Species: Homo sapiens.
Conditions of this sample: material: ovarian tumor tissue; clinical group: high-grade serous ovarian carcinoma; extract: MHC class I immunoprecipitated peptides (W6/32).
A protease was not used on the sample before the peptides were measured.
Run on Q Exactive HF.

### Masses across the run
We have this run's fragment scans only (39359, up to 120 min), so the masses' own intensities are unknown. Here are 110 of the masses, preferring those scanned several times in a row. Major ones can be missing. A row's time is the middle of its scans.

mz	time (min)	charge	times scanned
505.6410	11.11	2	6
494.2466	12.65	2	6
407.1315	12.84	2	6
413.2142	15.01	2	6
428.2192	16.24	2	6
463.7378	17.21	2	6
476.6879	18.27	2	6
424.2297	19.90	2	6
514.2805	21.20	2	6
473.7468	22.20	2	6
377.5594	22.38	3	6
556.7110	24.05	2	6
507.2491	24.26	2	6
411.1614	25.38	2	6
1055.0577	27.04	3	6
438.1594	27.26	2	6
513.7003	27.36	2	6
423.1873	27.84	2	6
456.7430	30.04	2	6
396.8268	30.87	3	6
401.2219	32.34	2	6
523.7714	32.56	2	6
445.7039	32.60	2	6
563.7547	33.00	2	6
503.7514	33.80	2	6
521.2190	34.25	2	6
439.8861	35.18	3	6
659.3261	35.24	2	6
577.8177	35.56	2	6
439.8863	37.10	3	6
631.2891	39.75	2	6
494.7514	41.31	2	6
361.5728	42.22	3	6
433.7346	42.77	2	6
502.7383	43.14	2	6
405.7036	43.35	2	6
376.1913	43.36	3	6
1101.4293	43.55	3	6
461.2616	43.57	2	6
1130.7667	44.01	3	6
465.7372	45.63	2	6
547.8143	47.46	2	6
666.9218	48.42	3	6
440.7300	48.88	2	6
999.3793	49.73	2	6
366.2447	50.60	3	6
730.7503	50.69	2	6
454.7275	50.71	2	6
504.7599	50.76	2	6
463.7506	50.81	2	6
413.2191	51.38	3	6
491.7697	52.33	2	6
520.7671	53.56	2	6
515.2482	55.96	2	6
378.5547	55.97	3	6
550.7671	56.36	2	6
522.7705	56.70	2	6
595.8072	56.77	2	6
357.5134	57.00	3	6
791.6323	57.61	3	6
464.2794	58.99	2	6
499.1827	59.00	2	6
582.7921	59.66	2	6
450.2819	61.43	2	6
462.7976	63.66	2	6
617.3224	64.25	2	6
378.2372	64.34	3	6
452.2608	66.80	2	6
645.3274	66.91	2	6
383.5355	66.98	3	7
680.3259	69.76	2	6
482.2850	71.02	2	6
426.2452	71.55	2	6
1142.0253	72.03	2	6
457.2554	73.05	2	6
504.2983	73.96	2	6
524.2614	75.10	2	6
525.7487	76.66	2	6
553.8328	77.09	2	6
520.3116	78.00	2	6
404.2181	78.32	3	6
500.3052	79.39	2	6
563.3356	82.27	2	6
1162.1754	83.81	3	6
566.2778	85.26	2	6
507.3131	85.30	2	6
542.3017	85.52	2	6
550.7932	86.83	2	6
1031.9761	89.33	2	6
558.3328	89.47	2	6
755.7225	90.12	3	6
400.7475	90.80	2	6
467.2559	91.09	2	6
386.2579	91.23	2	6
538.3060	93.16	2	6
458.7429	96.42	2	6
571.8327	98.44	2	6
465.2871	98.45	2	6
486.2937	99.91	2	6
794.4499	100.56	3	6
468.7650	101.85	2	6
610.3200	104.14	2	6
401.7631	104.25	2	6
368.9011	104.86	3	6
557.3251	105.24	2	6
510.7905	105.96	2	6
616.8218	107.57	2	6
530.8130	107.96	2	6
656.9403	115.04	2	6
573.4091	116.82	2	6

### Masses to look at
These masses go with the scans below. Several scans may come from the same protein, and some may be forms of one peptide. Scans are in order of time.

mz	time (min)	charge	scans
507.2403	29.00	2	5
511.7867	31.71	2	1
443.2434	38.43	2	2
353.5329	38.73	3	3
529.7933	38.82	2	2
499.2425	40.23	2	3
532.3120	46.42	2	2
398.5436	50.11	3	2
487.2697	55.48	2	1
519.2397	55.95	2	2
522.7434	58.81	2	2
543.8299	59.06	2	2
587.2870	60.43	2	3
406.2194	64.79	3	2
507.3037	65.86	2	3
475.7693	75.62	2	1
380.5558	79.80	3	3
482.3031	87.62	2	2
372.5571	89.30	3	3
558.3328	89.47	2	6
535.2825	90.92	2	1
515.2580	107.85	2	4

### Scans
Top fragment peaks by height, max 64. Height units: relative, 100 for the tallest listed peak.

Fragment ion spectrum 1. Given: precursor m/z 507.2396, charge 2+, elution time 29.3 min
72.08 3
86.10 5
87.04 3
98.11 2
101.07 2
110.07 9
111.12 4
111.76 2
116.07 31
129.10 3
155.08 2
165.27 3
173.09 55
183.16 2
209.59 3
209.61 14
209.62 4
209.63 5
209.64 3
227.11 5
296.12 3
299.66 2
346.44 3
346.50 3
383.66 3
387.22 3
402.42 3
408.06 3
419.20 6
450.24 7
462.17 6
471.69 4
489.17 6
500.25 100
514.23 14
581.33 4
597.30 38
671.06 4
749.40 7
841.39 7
Potential peptides:
* REVDPPM[Oxidation]GP (near certain)
Protein: B-cell CLL/lymphoma 9-like protein (BCL9L, Q86UU0)
What each peak is: 116.07 is y1+ +P, 173.09 is y2+ +G, 514.23 is y5+ +PPM[Oxidation], 500.25 is b4+, 597.30 is b5+ +P, 841.39 is b7+ +PM[Oxidation], 155.08 is y2-H2O+, 450.24 is y5-CH4SO+, 72.08 is Imm-V

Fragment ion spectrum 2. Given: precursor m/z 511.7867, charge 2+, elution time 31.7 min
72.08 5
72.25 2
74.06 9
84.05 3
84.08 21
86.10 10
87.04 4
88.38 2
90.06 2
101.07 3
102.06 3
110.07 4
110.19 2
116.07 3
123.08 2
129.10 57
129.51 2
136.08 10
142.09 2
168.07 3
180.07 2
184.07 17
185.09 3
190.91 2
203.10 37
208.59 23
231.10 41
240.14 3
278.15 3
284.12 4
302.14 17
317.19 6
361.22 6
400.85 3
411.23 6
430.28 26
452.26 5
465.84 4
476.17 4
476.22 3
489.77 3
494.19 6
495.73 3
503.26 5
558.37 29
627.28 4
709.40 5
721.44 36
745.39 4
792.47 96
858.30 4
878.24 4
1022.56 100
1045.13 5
Potential peptides:
* TEAYKLRAA (near certain)
Protein: Peroxisomal acyl-coenzyme A oxidase 1 (ACOX1, Q15067)
What each peak is: 90.06 is y1+ +A, 317.19 is y3+ +RA, 430.28 is y4+ +L, 558.37 is y5+ +K, 721.44 is y6+ +Y, 361.22 is y6++, 792.47 is y7+ +A, 231.10 is b2+ +TE, 302.14 is b3+ +A, 452.26 is y8-H2O++, 284.12 is b3-H2O+, 74.06 is a1+, 203.10 is a2+, 1022.56 is precursor+, 84.05 is Imm-E-H2O, 84.08 is Imm-K-NH3, 86.10 is Imm-L/I, 102.06 is Imm-E, 136.08 is Imm-Y

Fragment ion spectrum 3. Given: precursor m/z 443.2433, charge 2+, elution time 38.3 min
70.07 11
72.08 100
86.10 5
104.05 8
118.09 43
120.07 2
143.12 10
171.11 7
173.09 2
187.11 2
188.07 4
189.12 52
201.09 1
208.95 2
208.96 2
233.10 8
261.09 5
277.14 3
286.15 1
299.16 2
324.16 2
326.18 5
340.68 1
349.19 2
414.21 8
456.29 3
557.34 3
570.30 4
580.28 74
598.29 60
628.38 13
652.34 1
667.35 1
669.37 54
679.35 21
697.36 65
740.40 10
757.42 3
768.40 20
Potential peptides:
* REAGPSVAV (near certain)
Protein: Plakophilin-2 (PKP2, Q99959)
What each peak is: 118.09 is y1+ +V, 189.12 is y2+ +A, 286.15 is b2+ +RE, 414.21 is b4+ +AG, 598.29 is b6+ +PS, 697.36 is b7+ +V, 349.19 is b7++, 768.40 is b8+ +A, 171.11 is y2-H2O+, 580.28 is b6-H2O+, 679.35 is b7-H2O+, 570.30 is a6+, 669.37 is a7+, 740.40 is a8+, 173.09 is int EA-CO, 187.11 is int SV, 201.09 is int EA, 70.07 is Imm-P, 72.08 is Imm-V

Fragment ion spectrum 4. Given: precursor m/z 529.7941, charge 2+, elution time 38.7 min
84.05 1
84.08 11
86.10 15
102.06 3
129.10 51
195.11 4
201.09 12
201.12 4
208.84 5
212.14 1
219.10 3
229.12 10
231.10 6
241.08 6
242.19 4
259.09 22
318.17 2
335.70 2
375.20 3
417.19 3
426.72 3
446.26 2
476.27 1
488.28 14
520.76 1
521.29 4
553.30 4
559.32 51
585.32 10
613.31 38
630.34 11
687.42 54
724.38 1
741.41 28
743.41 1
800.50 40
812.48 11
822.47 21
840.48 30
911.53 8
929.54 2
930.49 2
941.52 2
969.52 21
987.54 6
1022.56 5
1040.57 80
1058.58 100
Potential peptides:
* EEIKALREA (near certain)
Protein: Spectrin alpha chain, non-erythrocytic 1 (SPTAN1, Q13813)
What each peak is: 219.10 is y2+ +EA, 375.20 is y3+ +R, 488.28 is y4+ +L, 559.32 is y5+ +A, 687.42 is y6+ +K, 800.50 is y7+ +I, 929.54 is y8+ +E, 259.09 is b2+ +EE, 201.09 is y2-H2O+, 335.70 is y6-NH3++, 911.53 is y8-H2O+, 241.08 is b2-H2O+, 553.30 is b5-H2O+, 476.27 is b8-H2O++, 102.06 is a1+, 231.10 is a2+, 1058.58 is precursor+, 242.19 is int IK, 84.05 is Imm-E-H2O, 84.08 is Imm-K-NH3, 86.10 is Imm-L/I

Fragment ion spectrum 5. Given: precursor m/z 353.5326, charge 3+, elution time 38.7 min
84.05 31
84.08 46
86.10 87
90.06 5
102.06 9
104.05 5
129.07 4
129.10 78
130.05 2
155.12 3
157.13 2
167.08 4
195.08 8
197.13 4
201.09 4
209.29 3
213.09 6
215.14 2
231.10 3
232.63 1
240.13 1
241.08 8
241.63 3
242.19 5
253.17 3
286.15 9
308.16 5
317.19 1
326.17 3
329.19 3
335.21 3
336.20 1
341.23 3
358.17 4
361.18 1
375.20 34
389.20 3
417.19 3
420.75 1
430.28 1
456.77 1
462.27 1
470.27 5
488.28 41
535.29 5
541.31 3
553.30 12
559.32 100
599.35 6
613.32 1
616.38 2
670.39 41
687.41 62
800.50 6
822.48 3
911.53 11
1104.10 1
Same neutral mass as scan 4, at another charge and at about the same time. Recurring here: that scan's y3+, y4+, y5+, y6+ and y7+.
Potential peptides:
* EEIKALREA (near certain)
Protein: Spectrin alpha chain, non-erythrocytic 1 (SPTAN1, Q13813)
What each peak is: 90.06 is y1+ +A, 375.20 is y3+ +RE, 488.28 is y4+ +L, 559.32 is y5+ +A, 687.41 is y6+ +K, 800.50 is y7+ +I, 420.75 is b7++, 201.09 is y2-H2O+, 358.17 is y3-NH3+, 470.27 is y4-H2O+, 541.31 is y5-H2O+, 670.39 is y6-NH3+, 335.21 is y6-H2O++, 911.53 is y8-H2O+, 241.08 is b2-H2O+, 241.63 is b4-H2O++, 553.30 is b5-H2O+, 822.48 is b7-H2O+, 102.06 is a1+, 231.10 is a2+, 242.19 is int IK, 286.15 is int RE, 341.23 is int ALR, 84.05 is Imm-E-H2O, 84.08 is Imm-K-NH3, 86.10 is Imm-L/I

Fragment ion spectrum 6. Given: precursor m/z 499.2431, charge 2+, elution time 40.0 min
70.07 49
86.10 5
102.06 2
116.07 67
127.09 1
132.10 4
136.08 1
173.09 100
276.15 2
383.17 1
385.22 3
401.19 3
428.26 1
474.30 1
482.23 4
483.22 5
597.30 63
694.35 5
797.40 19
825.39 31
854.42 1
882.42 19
Relative to scan 1, the neutral mass is about 15.99 Da lighter. The peaks in common include that scan's b5+, y1+ and y2+. Shifted by that mass: that scan's b7+ to 825.39.
Potential peptides:
* REVDPPMGP (near certain)
Protein: B-cell CLL/lymphoma 9-like protein (BCL9L, Q86UU0)
What each peak is: 116.07 is y1+ +P, 173.09 is y2+ +G, 401.19 is y4+ +PM, 385.22 is b3+ +REV, 597.30 is b5+ +DP, 694.35 is b6+ +P, 825.39 is b7+ +M, 882.42 is b8+ +G, 383.17 is y4-H2O+, 482.23 is b4-H2O+, 483.22 is b4-NH3+, 797.40 is a7+, 854.42 is a8+, 70.07 is Imm-P, 102.06 is Imm-E

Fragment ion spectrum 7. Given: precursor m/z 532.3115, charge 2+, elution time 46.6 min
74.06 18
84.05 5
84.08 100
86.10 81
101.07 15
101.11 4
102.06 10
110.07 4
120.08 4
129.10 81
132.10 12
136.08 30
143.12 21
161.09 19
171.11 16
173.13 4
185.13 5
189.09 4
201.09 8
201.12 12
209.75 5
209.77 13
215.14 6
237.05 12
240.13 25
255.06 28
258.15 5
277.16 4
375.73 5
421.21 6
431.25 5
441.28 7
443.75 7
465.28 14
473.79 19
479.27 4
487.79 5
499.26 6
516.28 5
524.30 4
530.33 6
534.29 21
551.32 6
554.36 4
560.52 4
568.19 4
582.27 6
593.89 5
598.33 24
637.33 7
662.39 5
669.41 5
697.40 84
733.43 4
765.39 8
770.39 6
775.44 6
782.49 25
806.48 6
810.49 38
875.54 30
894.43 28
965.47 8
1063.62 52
Potential peptides:
* KEYLKQLAA (near certain)
Protein: Thymocyte selection-associated high mobility group box protein TOX (TOX, O94900)
What each peak is: 161.09 is y2+ +AA, 530.33 is y5+ +KQL, 806.48 is y7+ +YL, 258.15 is b2+ +KE, 421.21 is b3+ +Y, 534.29 is b4+ +L, 662.39 is b5+ +K, 487.79 is b8++ +QLA, 240.13 is b2-H2O+, 516.28 is b4-H2O+, 443.75 is b7-NH3++, 479.27 is b8-NH3++, 101.11 is a1+, 1063.62 is precursor+, 441.28 is int KQLA, 84.05 is Imm-E-H2O, 84.08 is Imm-K-NH3, 86.10 is Imm-L/I, 101.07 is Imm-Q, 102.06 is Imm-E, 136.08 is Imm-Y

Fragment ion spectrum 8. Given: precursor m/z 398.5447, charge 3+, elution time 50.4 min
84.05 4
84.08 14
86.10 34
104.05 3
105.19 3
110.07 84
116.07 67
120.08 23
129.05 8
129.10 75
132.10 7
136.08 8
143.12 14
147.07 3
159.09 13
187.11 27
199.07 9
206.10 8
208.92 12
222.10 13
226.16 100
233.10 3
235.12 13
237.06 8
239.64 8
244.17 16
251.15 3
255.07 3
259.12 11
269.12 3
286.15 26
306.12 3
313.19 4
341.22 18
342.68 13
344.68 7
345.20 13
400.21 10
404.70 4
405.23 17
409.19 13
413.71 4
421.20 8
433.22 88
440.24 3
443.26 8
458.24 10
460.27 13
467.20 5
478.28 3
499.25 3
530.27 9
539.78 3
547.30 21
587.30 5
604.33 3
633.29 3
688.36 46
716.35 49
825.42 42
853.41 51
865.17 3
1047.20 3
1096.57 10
Potential peptides:
* REFPWHPKP (near certain)
Protein: Nucleoredoxin (NXN, Q6DKJ4)
What each peak is: 116.07 is y1+ +P, 244.17 is y2+ +K, 341.22 is y3+ +P, 478.28 is y4+ +H, 239.64 is y4++, 286.15 is b2+ +RE, 433.22 is b3+ +F, 530.27 is b4+ +P, 716.35 is b5+ +W, 853.41 is b6+ +H, 539.78 is b8++ +PK, 226.16 is y2-H2O+, 460.27 is y4-H2O+, 269.12 is b2-NH3+, 405.23 is a3+, 688.36 is a5+, 825.42 is a6+, 235.12 is int HP, 421.20 is int PWH, 84.05 is Imm-E-H2O, 84.08 is Imm-K-NH3, 110.07 is Imm-H, 120.08 is Imm-F, 159.09 is Imm-W

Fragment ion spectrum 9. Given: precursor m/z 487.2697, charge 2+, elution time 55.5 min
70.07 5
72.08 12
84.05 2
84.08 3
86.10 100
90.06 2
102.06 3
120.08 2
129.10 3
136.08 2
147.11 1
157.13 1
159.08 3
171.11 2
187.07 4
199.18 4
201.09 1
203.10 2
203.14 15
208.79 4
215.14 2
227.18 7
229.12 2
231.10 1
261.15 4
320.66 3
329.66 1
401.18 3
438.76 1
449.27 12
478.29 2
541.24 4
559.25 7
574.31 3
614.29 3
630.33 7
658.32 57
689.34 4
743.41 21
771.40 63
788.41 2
Potential peptides:
* REDGTVLLA (near certain)
Protein: Nuclear receptor subfamily 2 group C member 2 (NR2C2, P49116)
What each peak is: 90.06 is y1+ +A, 203.14 is y2+ +L, 401.18 is b3+ +RED, 559.25 is b5+ +GT, 658.32 is b6+ +V, 329.66 is b6++, 771.40 is b7+ +L, 541.24 is b5-H2O+, 320.66 is b6-H2O++, 630.33 is a6+, 743.41 is a7+, 159.08 is int GT, 199.18 is int LL-CO, 227.18 is int LL, 72.08 is Imm-V, 84.05 is Imm-E-H2O, 86.10 is Imm-L/I, 102.06 is Imm-E

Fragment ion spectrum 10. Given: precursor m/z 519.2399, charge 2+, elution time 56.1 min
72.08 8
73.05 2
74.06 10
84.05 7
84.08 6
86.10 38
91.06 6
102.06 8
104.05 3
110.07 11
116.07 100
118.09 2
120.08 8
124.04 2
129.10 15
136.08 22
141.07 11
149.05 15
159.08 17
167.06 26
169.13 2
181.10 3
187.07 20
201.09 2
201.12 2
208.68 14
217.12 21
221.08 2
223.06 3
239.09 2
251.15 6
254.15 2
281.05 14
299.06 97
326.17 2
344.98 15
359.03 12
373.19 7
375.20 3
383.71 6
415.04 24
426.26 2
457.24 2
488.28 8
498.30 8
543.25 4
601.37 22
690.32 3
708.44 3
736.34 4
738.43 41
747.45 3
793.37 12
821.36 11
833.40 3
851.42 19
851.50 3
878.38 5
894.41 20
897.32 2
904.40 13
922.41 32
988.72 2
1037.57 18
Potential peptides:
* GEAERFMTP (near certain)
Protein: B-cell CLL/lymphoma 9-like protein (BCL9L, Q86UU0)
What each peak is: 116.07 is y1+ +P, 217.12 is y2+ +T, 326.17 is y5++ +RFM, 851.42 is y7+ +AE, 187.07 is b2+ +GE, 543.25 is b5+ +AER, 690.32 is b6+ +F, 821.36 is b7+ +M, 922.41 is b8+ +T, 833.40 is y7-H2O+, 904.40 is b8-H2O+, 159.08 is a2+, 793.37 is a7+, 894.41 is a8+, 74.06 is Imm-T, 84.05 is Imm-E-H2O, 102.06 is Imm-E, 104.05 is Imm-M, 120.08 is Imm-F

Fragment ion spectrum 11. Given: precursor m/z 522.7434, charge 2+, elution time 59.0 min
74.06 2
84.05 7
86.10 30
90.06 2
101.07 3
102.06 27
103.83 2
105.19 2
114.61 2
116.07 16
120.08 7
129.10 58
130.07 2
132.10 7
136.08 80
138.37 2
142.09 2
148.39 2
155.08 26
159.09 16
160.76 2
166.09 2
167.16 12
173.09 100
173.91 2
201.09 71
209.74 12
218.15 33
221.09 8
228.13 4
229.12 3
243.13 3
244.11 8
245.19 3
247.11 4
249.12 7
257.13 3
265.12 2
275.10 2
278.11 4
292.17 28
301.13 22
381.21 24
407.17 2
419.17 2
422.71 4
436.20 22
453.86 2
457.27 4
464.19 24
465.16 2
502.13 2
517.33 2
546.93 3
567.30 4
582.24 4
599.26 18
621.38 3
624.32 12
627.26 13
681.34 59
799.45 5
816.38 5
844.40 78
Potential peptides:
* AEYGGWYKA (near certain)
Protein: Kinesin light chain 4 (KLC4, Q9NSK0)
What each peak is: 90.06 is y1+ +A, 218.15 is y2+ +K, 381.21 is y3+ +Y, 567.30 is y4+ +W, 624.32 is y5+ +G, 681.34 is y6+ +G, 844.40 is y7+ +Y, 422.71 is y7++, 201.09 is b2+ +AE, 173.09 is a2+, 221.09 is int YG, 244.11 is int GW, 278.11 is int YGG, 292.17 is int YK, 301.13 is int GGW, 464.19 is int YGGW, 84.05 is Imm-E-H2O, 102.06 is Imm-E, 136.08 is Imm-Y, 159.09 is Imm-W

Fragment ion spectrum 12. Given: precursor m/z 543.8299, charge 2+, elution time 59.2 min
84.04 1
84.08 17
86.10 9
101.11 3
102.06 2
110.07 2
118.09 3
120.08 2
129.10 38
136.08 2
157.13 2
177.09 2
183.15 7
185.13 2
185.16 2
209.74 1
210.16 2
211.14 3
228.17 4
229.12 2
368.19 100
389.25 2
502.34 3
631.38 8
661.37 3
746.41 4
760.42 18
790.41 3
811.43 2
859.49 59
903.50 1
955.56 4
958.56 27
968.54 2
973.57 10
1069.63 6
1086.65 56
Potential peptides:
* KVVEELTRI (near certain)
Protein: DNA damage-binding protein 1 (DDB1, Q16531)
What each peak is: 389.25 is y3+ +TRI, 502.34 is y4+ +L, 631.38 is y5+ +E, 760.42 is y6+ +E, 859.49 is y7+ +V, 958.56 is y8+ +V, 228.17 is b2+ +KV, 955.56 is b8+, 210.16 is b2-H2O+, 211.14 is b2-NH3+, 101.11 is a1+, 1086.65 is precursor+, 84.04 is Imm-E-H2O, 84.08 is Imm-K-NH3, 86.10 is Imm-L/I, 102.06 is Imm-E

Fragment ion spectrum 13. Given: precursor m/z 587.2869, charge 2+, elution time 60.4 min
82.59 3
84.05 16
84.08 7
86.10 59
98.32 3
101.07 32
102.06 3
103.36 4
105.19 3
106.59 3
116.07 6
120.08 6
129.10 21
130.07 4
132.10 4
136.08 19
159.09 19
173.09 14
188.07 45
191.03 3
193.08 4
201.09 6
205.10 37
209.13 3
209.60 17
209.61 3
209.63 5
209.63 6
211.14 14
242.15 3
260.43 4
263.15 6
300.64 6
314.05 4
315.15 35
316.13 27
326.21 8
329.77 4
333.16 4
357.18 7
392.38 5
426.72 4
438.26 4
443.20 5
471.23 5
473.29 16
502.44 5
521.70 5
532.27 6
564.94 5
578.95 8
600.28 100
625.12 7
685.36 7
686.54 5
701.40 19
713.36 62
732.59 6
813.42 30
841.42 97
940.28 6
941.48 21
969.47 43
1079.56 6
Potential peptides:
* REANELQQW (near certain)
Protein: Spectrin alpha chain, non-erythrocytic 1 (SPTAN1, Q13813)
What each peak is: 205.10 is y1+ +W, 333.16 is y2+ +Q, 471.23 is b4+, 600.28 is b5+ +E, 300.64 is b5++, 713.36 is b6+ +L, 841.42 is b7+ +Q, 969.47 is b8+ +Q, 315.15 is y2-H2O+, 316.13 is y2-NH3+, 443.20 is y3-H2O+, 685.36 is a6+, 813.42 is a7+, 941.48 is a8+, 173.09 is int EA-CO, 201.09 is int EA, 242.15 is int LQ, 84.05 is Imm-E-H2O, 86.10 is Imm-L/I, 101.07 is Imm-Q, 102.06 is Imm-E, 159.09 is Imm-W

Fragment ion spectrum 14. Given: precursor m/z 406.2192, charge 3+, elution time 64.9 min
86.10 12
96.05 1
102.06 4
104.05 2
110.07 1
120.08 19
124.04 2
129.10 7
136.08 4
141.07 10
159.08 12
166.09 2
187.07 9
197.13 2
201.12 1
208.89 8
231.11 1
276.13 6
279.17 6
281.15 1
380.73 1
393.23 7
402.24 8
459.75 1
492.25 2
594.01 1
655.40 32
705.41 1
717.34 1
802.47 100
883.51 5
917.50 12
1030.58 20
Potential peptides:
* GEIDPLNRRF (very likely)
Protein: Phosphorylase b kinase regulatory subunit alpha, skeletal muscle isoform (PHKA1, P46020) (or a close relative)
What each peak is: 166.09 is y1+ +F, 705.41 is y5+, 802.47 is y6+ +P, 917.50 is y7+ +D, 1030.58 is y8+ +I, 187.07 is b2+ +GE, 393.23 is y6-NH3++, 159.08 is a2+, 86.10 is Imm-L/I, 102.06 is Imm-E, 120.08 is Imm-F

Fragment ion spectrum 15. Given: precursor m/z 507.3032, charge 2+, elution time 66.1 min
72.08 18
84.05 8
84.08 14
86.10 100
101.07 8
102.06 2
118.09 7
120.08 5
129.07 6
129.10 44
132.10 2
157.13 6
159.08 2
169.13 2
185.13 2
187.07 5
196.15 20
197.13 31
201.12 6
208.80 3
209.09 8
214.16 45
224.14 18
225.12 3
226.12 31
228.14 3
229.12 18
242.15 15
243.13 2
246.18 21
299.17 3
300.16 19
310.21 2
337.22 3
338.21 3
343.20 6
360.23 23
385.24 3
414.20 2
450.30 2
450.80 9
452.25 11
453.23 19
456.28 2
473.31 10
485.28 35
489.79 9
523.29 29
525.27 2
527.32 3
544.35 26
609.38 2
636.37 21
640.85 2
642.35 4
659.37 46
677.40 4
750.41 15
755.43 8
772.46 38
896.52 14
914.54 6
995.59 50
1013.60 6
Potential peptides:
* QIIDAINKV (near certain)
Protein: Collagen alpha-3(VI) chain (COL6A3, P12111)
What each peak is: 118.09 is y1+ +V, 246.18 is y2+ +K, 360.23 is y3+ +N, 473.31 is y4+ +I, 544.35 is y5+ +A, 659.37 is y6+ +D, 772.46 is y7+ +I, 242.15 is b2+ +QI, 896.52 is b8+, 343.20 is y3-NH3+, 456.28 is y4-NH3+, 527.32 is y5-NH3+, 642.35 is y6-NH3+, 755.43 is y7-NH3+, 224.14 is b2-H2O+, 225.12 is b2-NH3+, 337.22 is b3-H2O+, 338.21 is b3-NH3+, 452.25 is b4-H2O+, 453.23 is b4-NH3+, 523.29 is b5-H2O+, 636.37 is b6-H2O+, 750.41 is b7-H2O+, 101.07 is a1+, 214.16 is a2+, 1013.60 is precursor+, 157.13 is int AI-CO, 159.08 is int DA-CO, 185.13 is int AI, 187.07 is int DA, 201.12 is int ID-CO, 228.14 is int IN, 229.12 is int ID, 299.17 is int AIN, 300.16 is int IDA, 72.08 is Imm-V, 84.05 is Imm-Q-NH3, 84.08 is Imm-K-NH3, 86.10 is Imm-L/I

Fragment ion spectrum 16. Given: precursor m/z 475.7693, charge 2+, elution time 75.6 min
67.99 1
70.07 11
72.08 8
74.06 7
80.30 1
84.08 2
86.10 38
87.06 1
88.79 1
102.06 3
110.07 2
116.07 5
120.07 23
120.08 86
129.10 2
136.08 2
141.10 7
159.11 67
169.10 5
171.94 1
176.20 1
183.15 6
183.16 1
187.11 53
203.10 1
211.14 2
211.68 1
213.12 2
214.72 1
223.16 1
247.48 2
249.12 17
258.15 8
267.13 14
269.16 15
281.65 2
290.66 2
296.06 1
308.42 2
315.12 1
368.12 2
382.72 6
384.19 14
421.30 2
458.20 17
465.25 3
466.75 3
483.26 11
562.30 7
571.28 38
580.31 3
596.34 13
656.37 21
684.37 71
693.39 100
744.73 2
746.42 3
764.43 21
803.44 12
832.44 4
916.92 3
Potential peptides:
* SVAPLVDHL (near certain)
Protein: Transmembrane protein 156 (TMEM156, Q8N614)
What each peak is: 269.16 is y2+ +HL, 384.19 is y3+ +D, 483.26 is y4+ +V, 596.34 is y5+ +L, 693.39 is y6+ +P, 764.43 is y7+ +A, 382.72 is y7++, 187.11 is b2+ +SV, 258.15 is b3+ +A, 465.25 is y4-H2O+, 746.42 is y7-H2O+, 169.10 is b2-H2O+, 159.11 is a2+, 183.15 is int PL-CO, 211.14 is int PL, 562.30 is int PLVDH, 70.07 is Imm-P, 72.08 is Imm-V, 86.10 is Imm-L/I, 110.07 is Imm-H

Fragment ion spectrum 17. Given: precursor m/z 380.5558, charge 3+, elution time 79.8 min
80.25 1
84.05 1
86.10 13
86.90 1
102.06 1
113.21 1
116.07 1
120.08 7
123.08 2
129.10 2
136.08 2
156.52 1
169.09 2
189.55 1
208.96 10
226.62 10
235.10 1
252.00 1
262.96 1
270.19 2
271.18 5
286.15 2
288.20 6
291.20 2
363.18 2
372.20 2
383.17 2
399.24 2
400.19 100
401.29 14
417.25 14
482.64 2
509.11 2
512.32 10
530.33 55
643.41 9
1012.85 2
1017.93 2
Potential peptides:
* RENPLELRL (near certain)
Protein: Rho GTPase-activating protein 9 (ARHGAP9, Q9BRR9)
What each peak is: 288.20 is y2+ +RL, 401.29 is y3+ +L, 530.33 is y4+ +E, 643.41 is y5+ +L, 286.15 is b2+ +RE, 400.19 is b3+ +N, 270.19 is y2-H2O+, 271.18 is y2-NH3+, 512.32 is y4-H2O+, 383.17 is b3-NH3+, 372.20 is a3+, 399.24 is int ELR, 84.05 is Imm-E-H2O, 86.10 is Imm-L/I, 102.06 is Imm-E

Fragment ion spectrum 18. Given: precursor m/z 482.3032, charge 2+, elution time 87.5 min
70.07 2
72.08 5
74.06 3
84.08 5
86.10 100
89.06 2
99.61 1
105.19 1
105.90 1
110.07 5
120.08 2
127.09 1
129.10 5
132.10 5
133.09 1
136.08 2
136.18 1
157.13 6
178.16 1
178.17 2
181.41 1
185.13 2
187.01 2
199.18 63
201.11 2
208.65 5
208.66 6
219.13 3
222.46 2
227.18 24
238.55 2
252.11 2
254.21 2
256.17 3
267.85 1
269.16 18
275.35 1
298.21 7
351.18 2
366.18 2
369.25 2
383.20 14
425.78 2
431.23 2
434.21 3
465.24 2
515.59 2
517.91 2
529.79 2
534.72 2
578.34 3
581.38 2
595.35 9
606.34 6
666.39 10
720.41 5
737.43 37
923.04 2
Potential peptides:
* ILAAIVNHL (near certain)
Protein: Nuclear receptor subfamily 2 group C member 2 (NR2C2, P49116)
What each peak is: 132.10 is y1+ +L, 269.16 is y2+ +H, 383.20 is y3+ +N, 595.35 is y5+ +IV, 666.39 is y6+ +A, 737.43 is y7+ +A, 227.18 is b2+ +IL, 298.21 is b3+ +A, 369.25 is b4+ +A, 366.18 is y3-NH3+, 465.24 is y4-NH3+, 720.41 is y7-NH3+, 199.18 is a2+, 157.13 is int LA-CO, 185.13 is int LA, 252.11 is int NH, 256.17 is int LAA, 351.18 is int VNH, 72.08 is Imm-V, 86.10 is Imm-L/I, 110.07 is Imm-H

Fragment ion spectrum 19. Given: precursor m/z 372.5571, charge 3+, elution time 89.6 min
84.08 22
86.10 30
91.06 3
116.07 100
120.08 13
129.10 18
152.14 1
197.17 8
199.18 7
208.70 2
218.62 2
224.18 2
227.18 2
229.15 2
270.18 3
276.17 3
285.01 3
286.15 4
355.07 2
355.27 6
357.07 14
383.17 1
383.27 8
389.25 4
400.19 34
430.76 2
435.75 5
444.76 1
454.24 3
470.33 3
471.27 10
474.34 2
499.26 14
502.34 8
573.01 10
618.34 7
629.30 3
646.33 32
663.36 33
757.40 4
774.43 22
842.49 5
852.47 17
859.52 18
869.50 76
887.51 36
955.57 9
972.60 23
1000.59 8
Potential peptides:
* RENVFKLLP (near certain)
Protein: Acidic leucine-rich nuclear phosphoprotein 32 family member A (ANP32A, P39687)
What each peak is: 116.07 is y1+ +P, 229.15 is y2+ +L, 470.33 is y4+ +KL, 286.15 is b2+ +RE, 400.19 is b3+ +N, 499.26 is b4+ +V, 646.33 is b5+ +F, 774.43 is b6+ +K, 887.51 is b7+ +L, 1000.59 is b8+ +L, 383.17 is b3-NH3+, 629.30 is b5-NH3+, 757.40 is b6-NH3+, 869.50 is b7-H2O+, 471.27 is a4+, 618.34 is a5+, 859.52 is a7+, 972.60 is a8+, 199.18 is int LL-CO, 227.18 is int LL, 276.17 is int FK, 355.27 is int KLL, 389.25 is int FKL, 502.34 is int FKLL, 84.08 is Imm-K-NH3, 86.10 is Imm-L/I, 120.08 is Imm-F

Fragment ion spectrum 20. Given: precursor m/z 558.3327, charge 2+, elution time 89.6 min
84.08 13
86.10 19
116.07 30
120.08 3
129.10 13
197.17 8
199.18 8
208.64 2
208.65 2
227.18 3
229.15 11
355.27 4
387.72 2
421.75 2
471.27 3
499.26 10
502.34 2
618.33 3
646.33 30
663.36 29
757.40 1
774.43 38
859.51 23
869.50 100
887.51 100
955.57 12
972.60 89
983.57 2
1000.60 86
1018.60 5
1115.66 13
Same neutral mass as scan 19, in a different charge state and at about the same time. The peaks in common include that scan's b4+, b5+, b6+, b7+, b8+, y1+ and y2+.
Potential peptides:
* RENVFKLLP (near certain)
Protein: Acidic leucine-rich nuclear phosphoprotein 32 family member A (ANP32A, P39687)
What each peak is: 116.07 is y1+ +P, 229.15 is y2+ +L, 499.26 is b4+, 646.33 is b5+ +F, 774.43 is b6+ +K, 387.72 is b6++, 887.51 is b7+ +L, 1000.60 is b8+ +L, 757.40 is b6-NH3+, 869.50 is b7-H2O+, 983.57 is b8-NH3+, 471.27 is a4+, 618.33 is a5+, 859.51 is a7+, 972.60 is a8+, 1115.66 is precursor+, 199.18 is int LL-CO, 227.18 is int LL, 355.27 is int KLL, 502.34 is int FKLL, 84.08 is Imm-K-NH3, 86.10 is Imm-L/I, 120.08 is Imm-F

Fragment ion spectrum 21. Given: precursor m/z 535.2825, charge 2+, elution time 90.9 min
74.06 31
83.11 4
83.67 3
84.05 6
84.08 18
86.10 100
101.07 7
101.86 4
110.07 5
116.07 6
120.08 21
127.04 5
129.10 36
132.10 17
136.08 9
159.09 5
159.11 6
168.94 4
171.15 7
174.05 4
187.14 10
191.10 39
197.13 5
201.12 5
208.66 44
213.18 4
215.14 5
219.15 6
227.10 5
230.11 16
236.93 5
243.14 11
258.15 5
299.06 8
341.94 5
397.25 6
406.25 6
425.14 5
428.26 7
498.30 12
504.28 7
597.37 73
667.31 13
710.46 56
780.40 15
Potential peptides:
* KEFDFLVTA (near certain)
Protein: Striatin-3 (STRN3, Q13033)
What each peak is: 191.10 is y2+ +TA, 258.15 is b2+ +KE, 667.31 is b5+ +FDF, 780.40 is b6+ +L, 74.06 is Imm-T, 84.05 is Imm-E-H2O, 84.08 is Imm-K-NH3, 86.10 is Imm-L/I, 120.08 is Imm-F

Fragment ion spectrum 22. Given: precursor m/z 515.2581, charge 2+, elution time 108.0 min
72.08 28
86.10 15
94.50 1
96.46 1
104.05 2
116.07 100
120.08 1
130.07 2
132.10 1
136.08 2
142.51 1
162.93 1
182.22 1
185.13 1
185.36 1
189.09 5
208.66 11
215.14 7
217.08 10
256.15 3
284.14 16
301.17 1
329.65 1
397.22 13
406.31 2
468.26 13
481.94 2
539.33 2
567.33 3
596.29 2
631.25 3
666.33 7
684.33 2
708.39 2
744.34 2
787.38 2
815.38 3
Potential peptides:
* SEMPWLAVP (near certain)
Protein: Nucleoredoxin (NXN, Q6DKJ4)
What each peak is: 116.07 is y1+ +P, 215.14 is y2+ +V, 217.08 is b2+ +SE, 631.25 is b5+ +MPW, 744.34 is b6+ +L, 815.38 is b7+ +A, 189.09 is a2+, 185.13 is int LA, 256.15 is int PW-CO, 284.14 is int PW, 397.22 is int PWL, 468.26 is int PWLA, 567.33 is int PWLAV, 72.08 is Imm-V, 86.10 is Imm-L/I, 104.05 is Imm-M

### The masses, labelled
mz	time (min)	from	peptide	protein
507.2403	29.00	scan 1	REVDPPM[Oxidation]GP	BCL9L
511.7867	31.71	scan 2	TEAYKLRAA	ACOX1
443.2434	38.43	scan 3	REAGPSVAV	PKP2
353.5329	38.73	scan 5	EEIKALREA	SPTAN1
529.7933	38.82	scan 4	EEIKALREA	SPTAN1
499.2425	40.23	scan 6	REVDPPMGP	BCL9L
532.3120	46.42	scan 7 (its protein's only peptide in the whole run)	KEYLKQLAA	TOX (rests on one peptide)
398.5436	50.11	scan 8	REFPWHPKP	NXN
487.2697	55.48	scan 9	REDGTVLLA	NR2C2
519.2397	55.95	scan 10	GEAERFMTP	BCL9L
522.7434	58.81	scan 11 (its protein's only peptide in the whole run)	AEYGGWYKA	KLC4 (rests on one peptide)
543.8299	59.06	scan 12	KVVEELTRI	DDB1
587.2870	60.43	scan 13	REANELQQW	SPTAN1
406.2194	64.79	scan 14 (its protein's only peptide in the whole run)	GEIDPLNRRF	PHKA1 (or a close relative) (rests on one peptide)
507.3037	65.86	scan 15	QIIDAINKV	COL6A3
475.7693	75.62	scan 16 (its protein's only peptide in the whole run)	SVAPLVDHL	TMEM156 (rests on one peptide)
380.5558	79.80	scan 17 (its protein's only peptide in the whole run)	RENPLELRL	ARHGAP9 (rests on one peptide)
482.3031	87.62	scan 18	ILAAIVNHL	NR2C2
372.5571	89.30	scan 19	RENVFKLLP	ANP32A
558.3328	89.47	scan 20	RENVFKLLP	ANP32A
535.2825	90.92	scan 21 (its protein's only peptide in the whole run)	KEFDFLVTA	STRN3 (rests on one peptide)
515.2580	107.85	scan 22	SEMPWLAVP	NXN

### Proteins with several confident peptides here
- Scans 1, 6 and 10: 2 peptides of B-cell CLL/lymphoma 9-like protein (BCL9L, Q86UU0). These scans cover residues 664-672 and 759-767 of its 1499 residues.
- Scans 4, 5 and 13: 2 peptides of Spectrin alpha chain, non-erythrocytic 1 (SPTAN1, Q13813). These scans cover residues 1098-1106 and 2124-2132 of its 2472 residues.
- Scans 8 and 22: 2 peptides of Nucleoredoxin (NXN, Q6DKJ4). These scans cover residues 248-256 and 303-311 of its 435 residues.
- Scans 9 and 18: 2 peptides of Nuclear receptor subfamily 2 group C member 2 (NR2C2, P49116). These scans cover residues 254-262 and 443-451 of its 596 residues.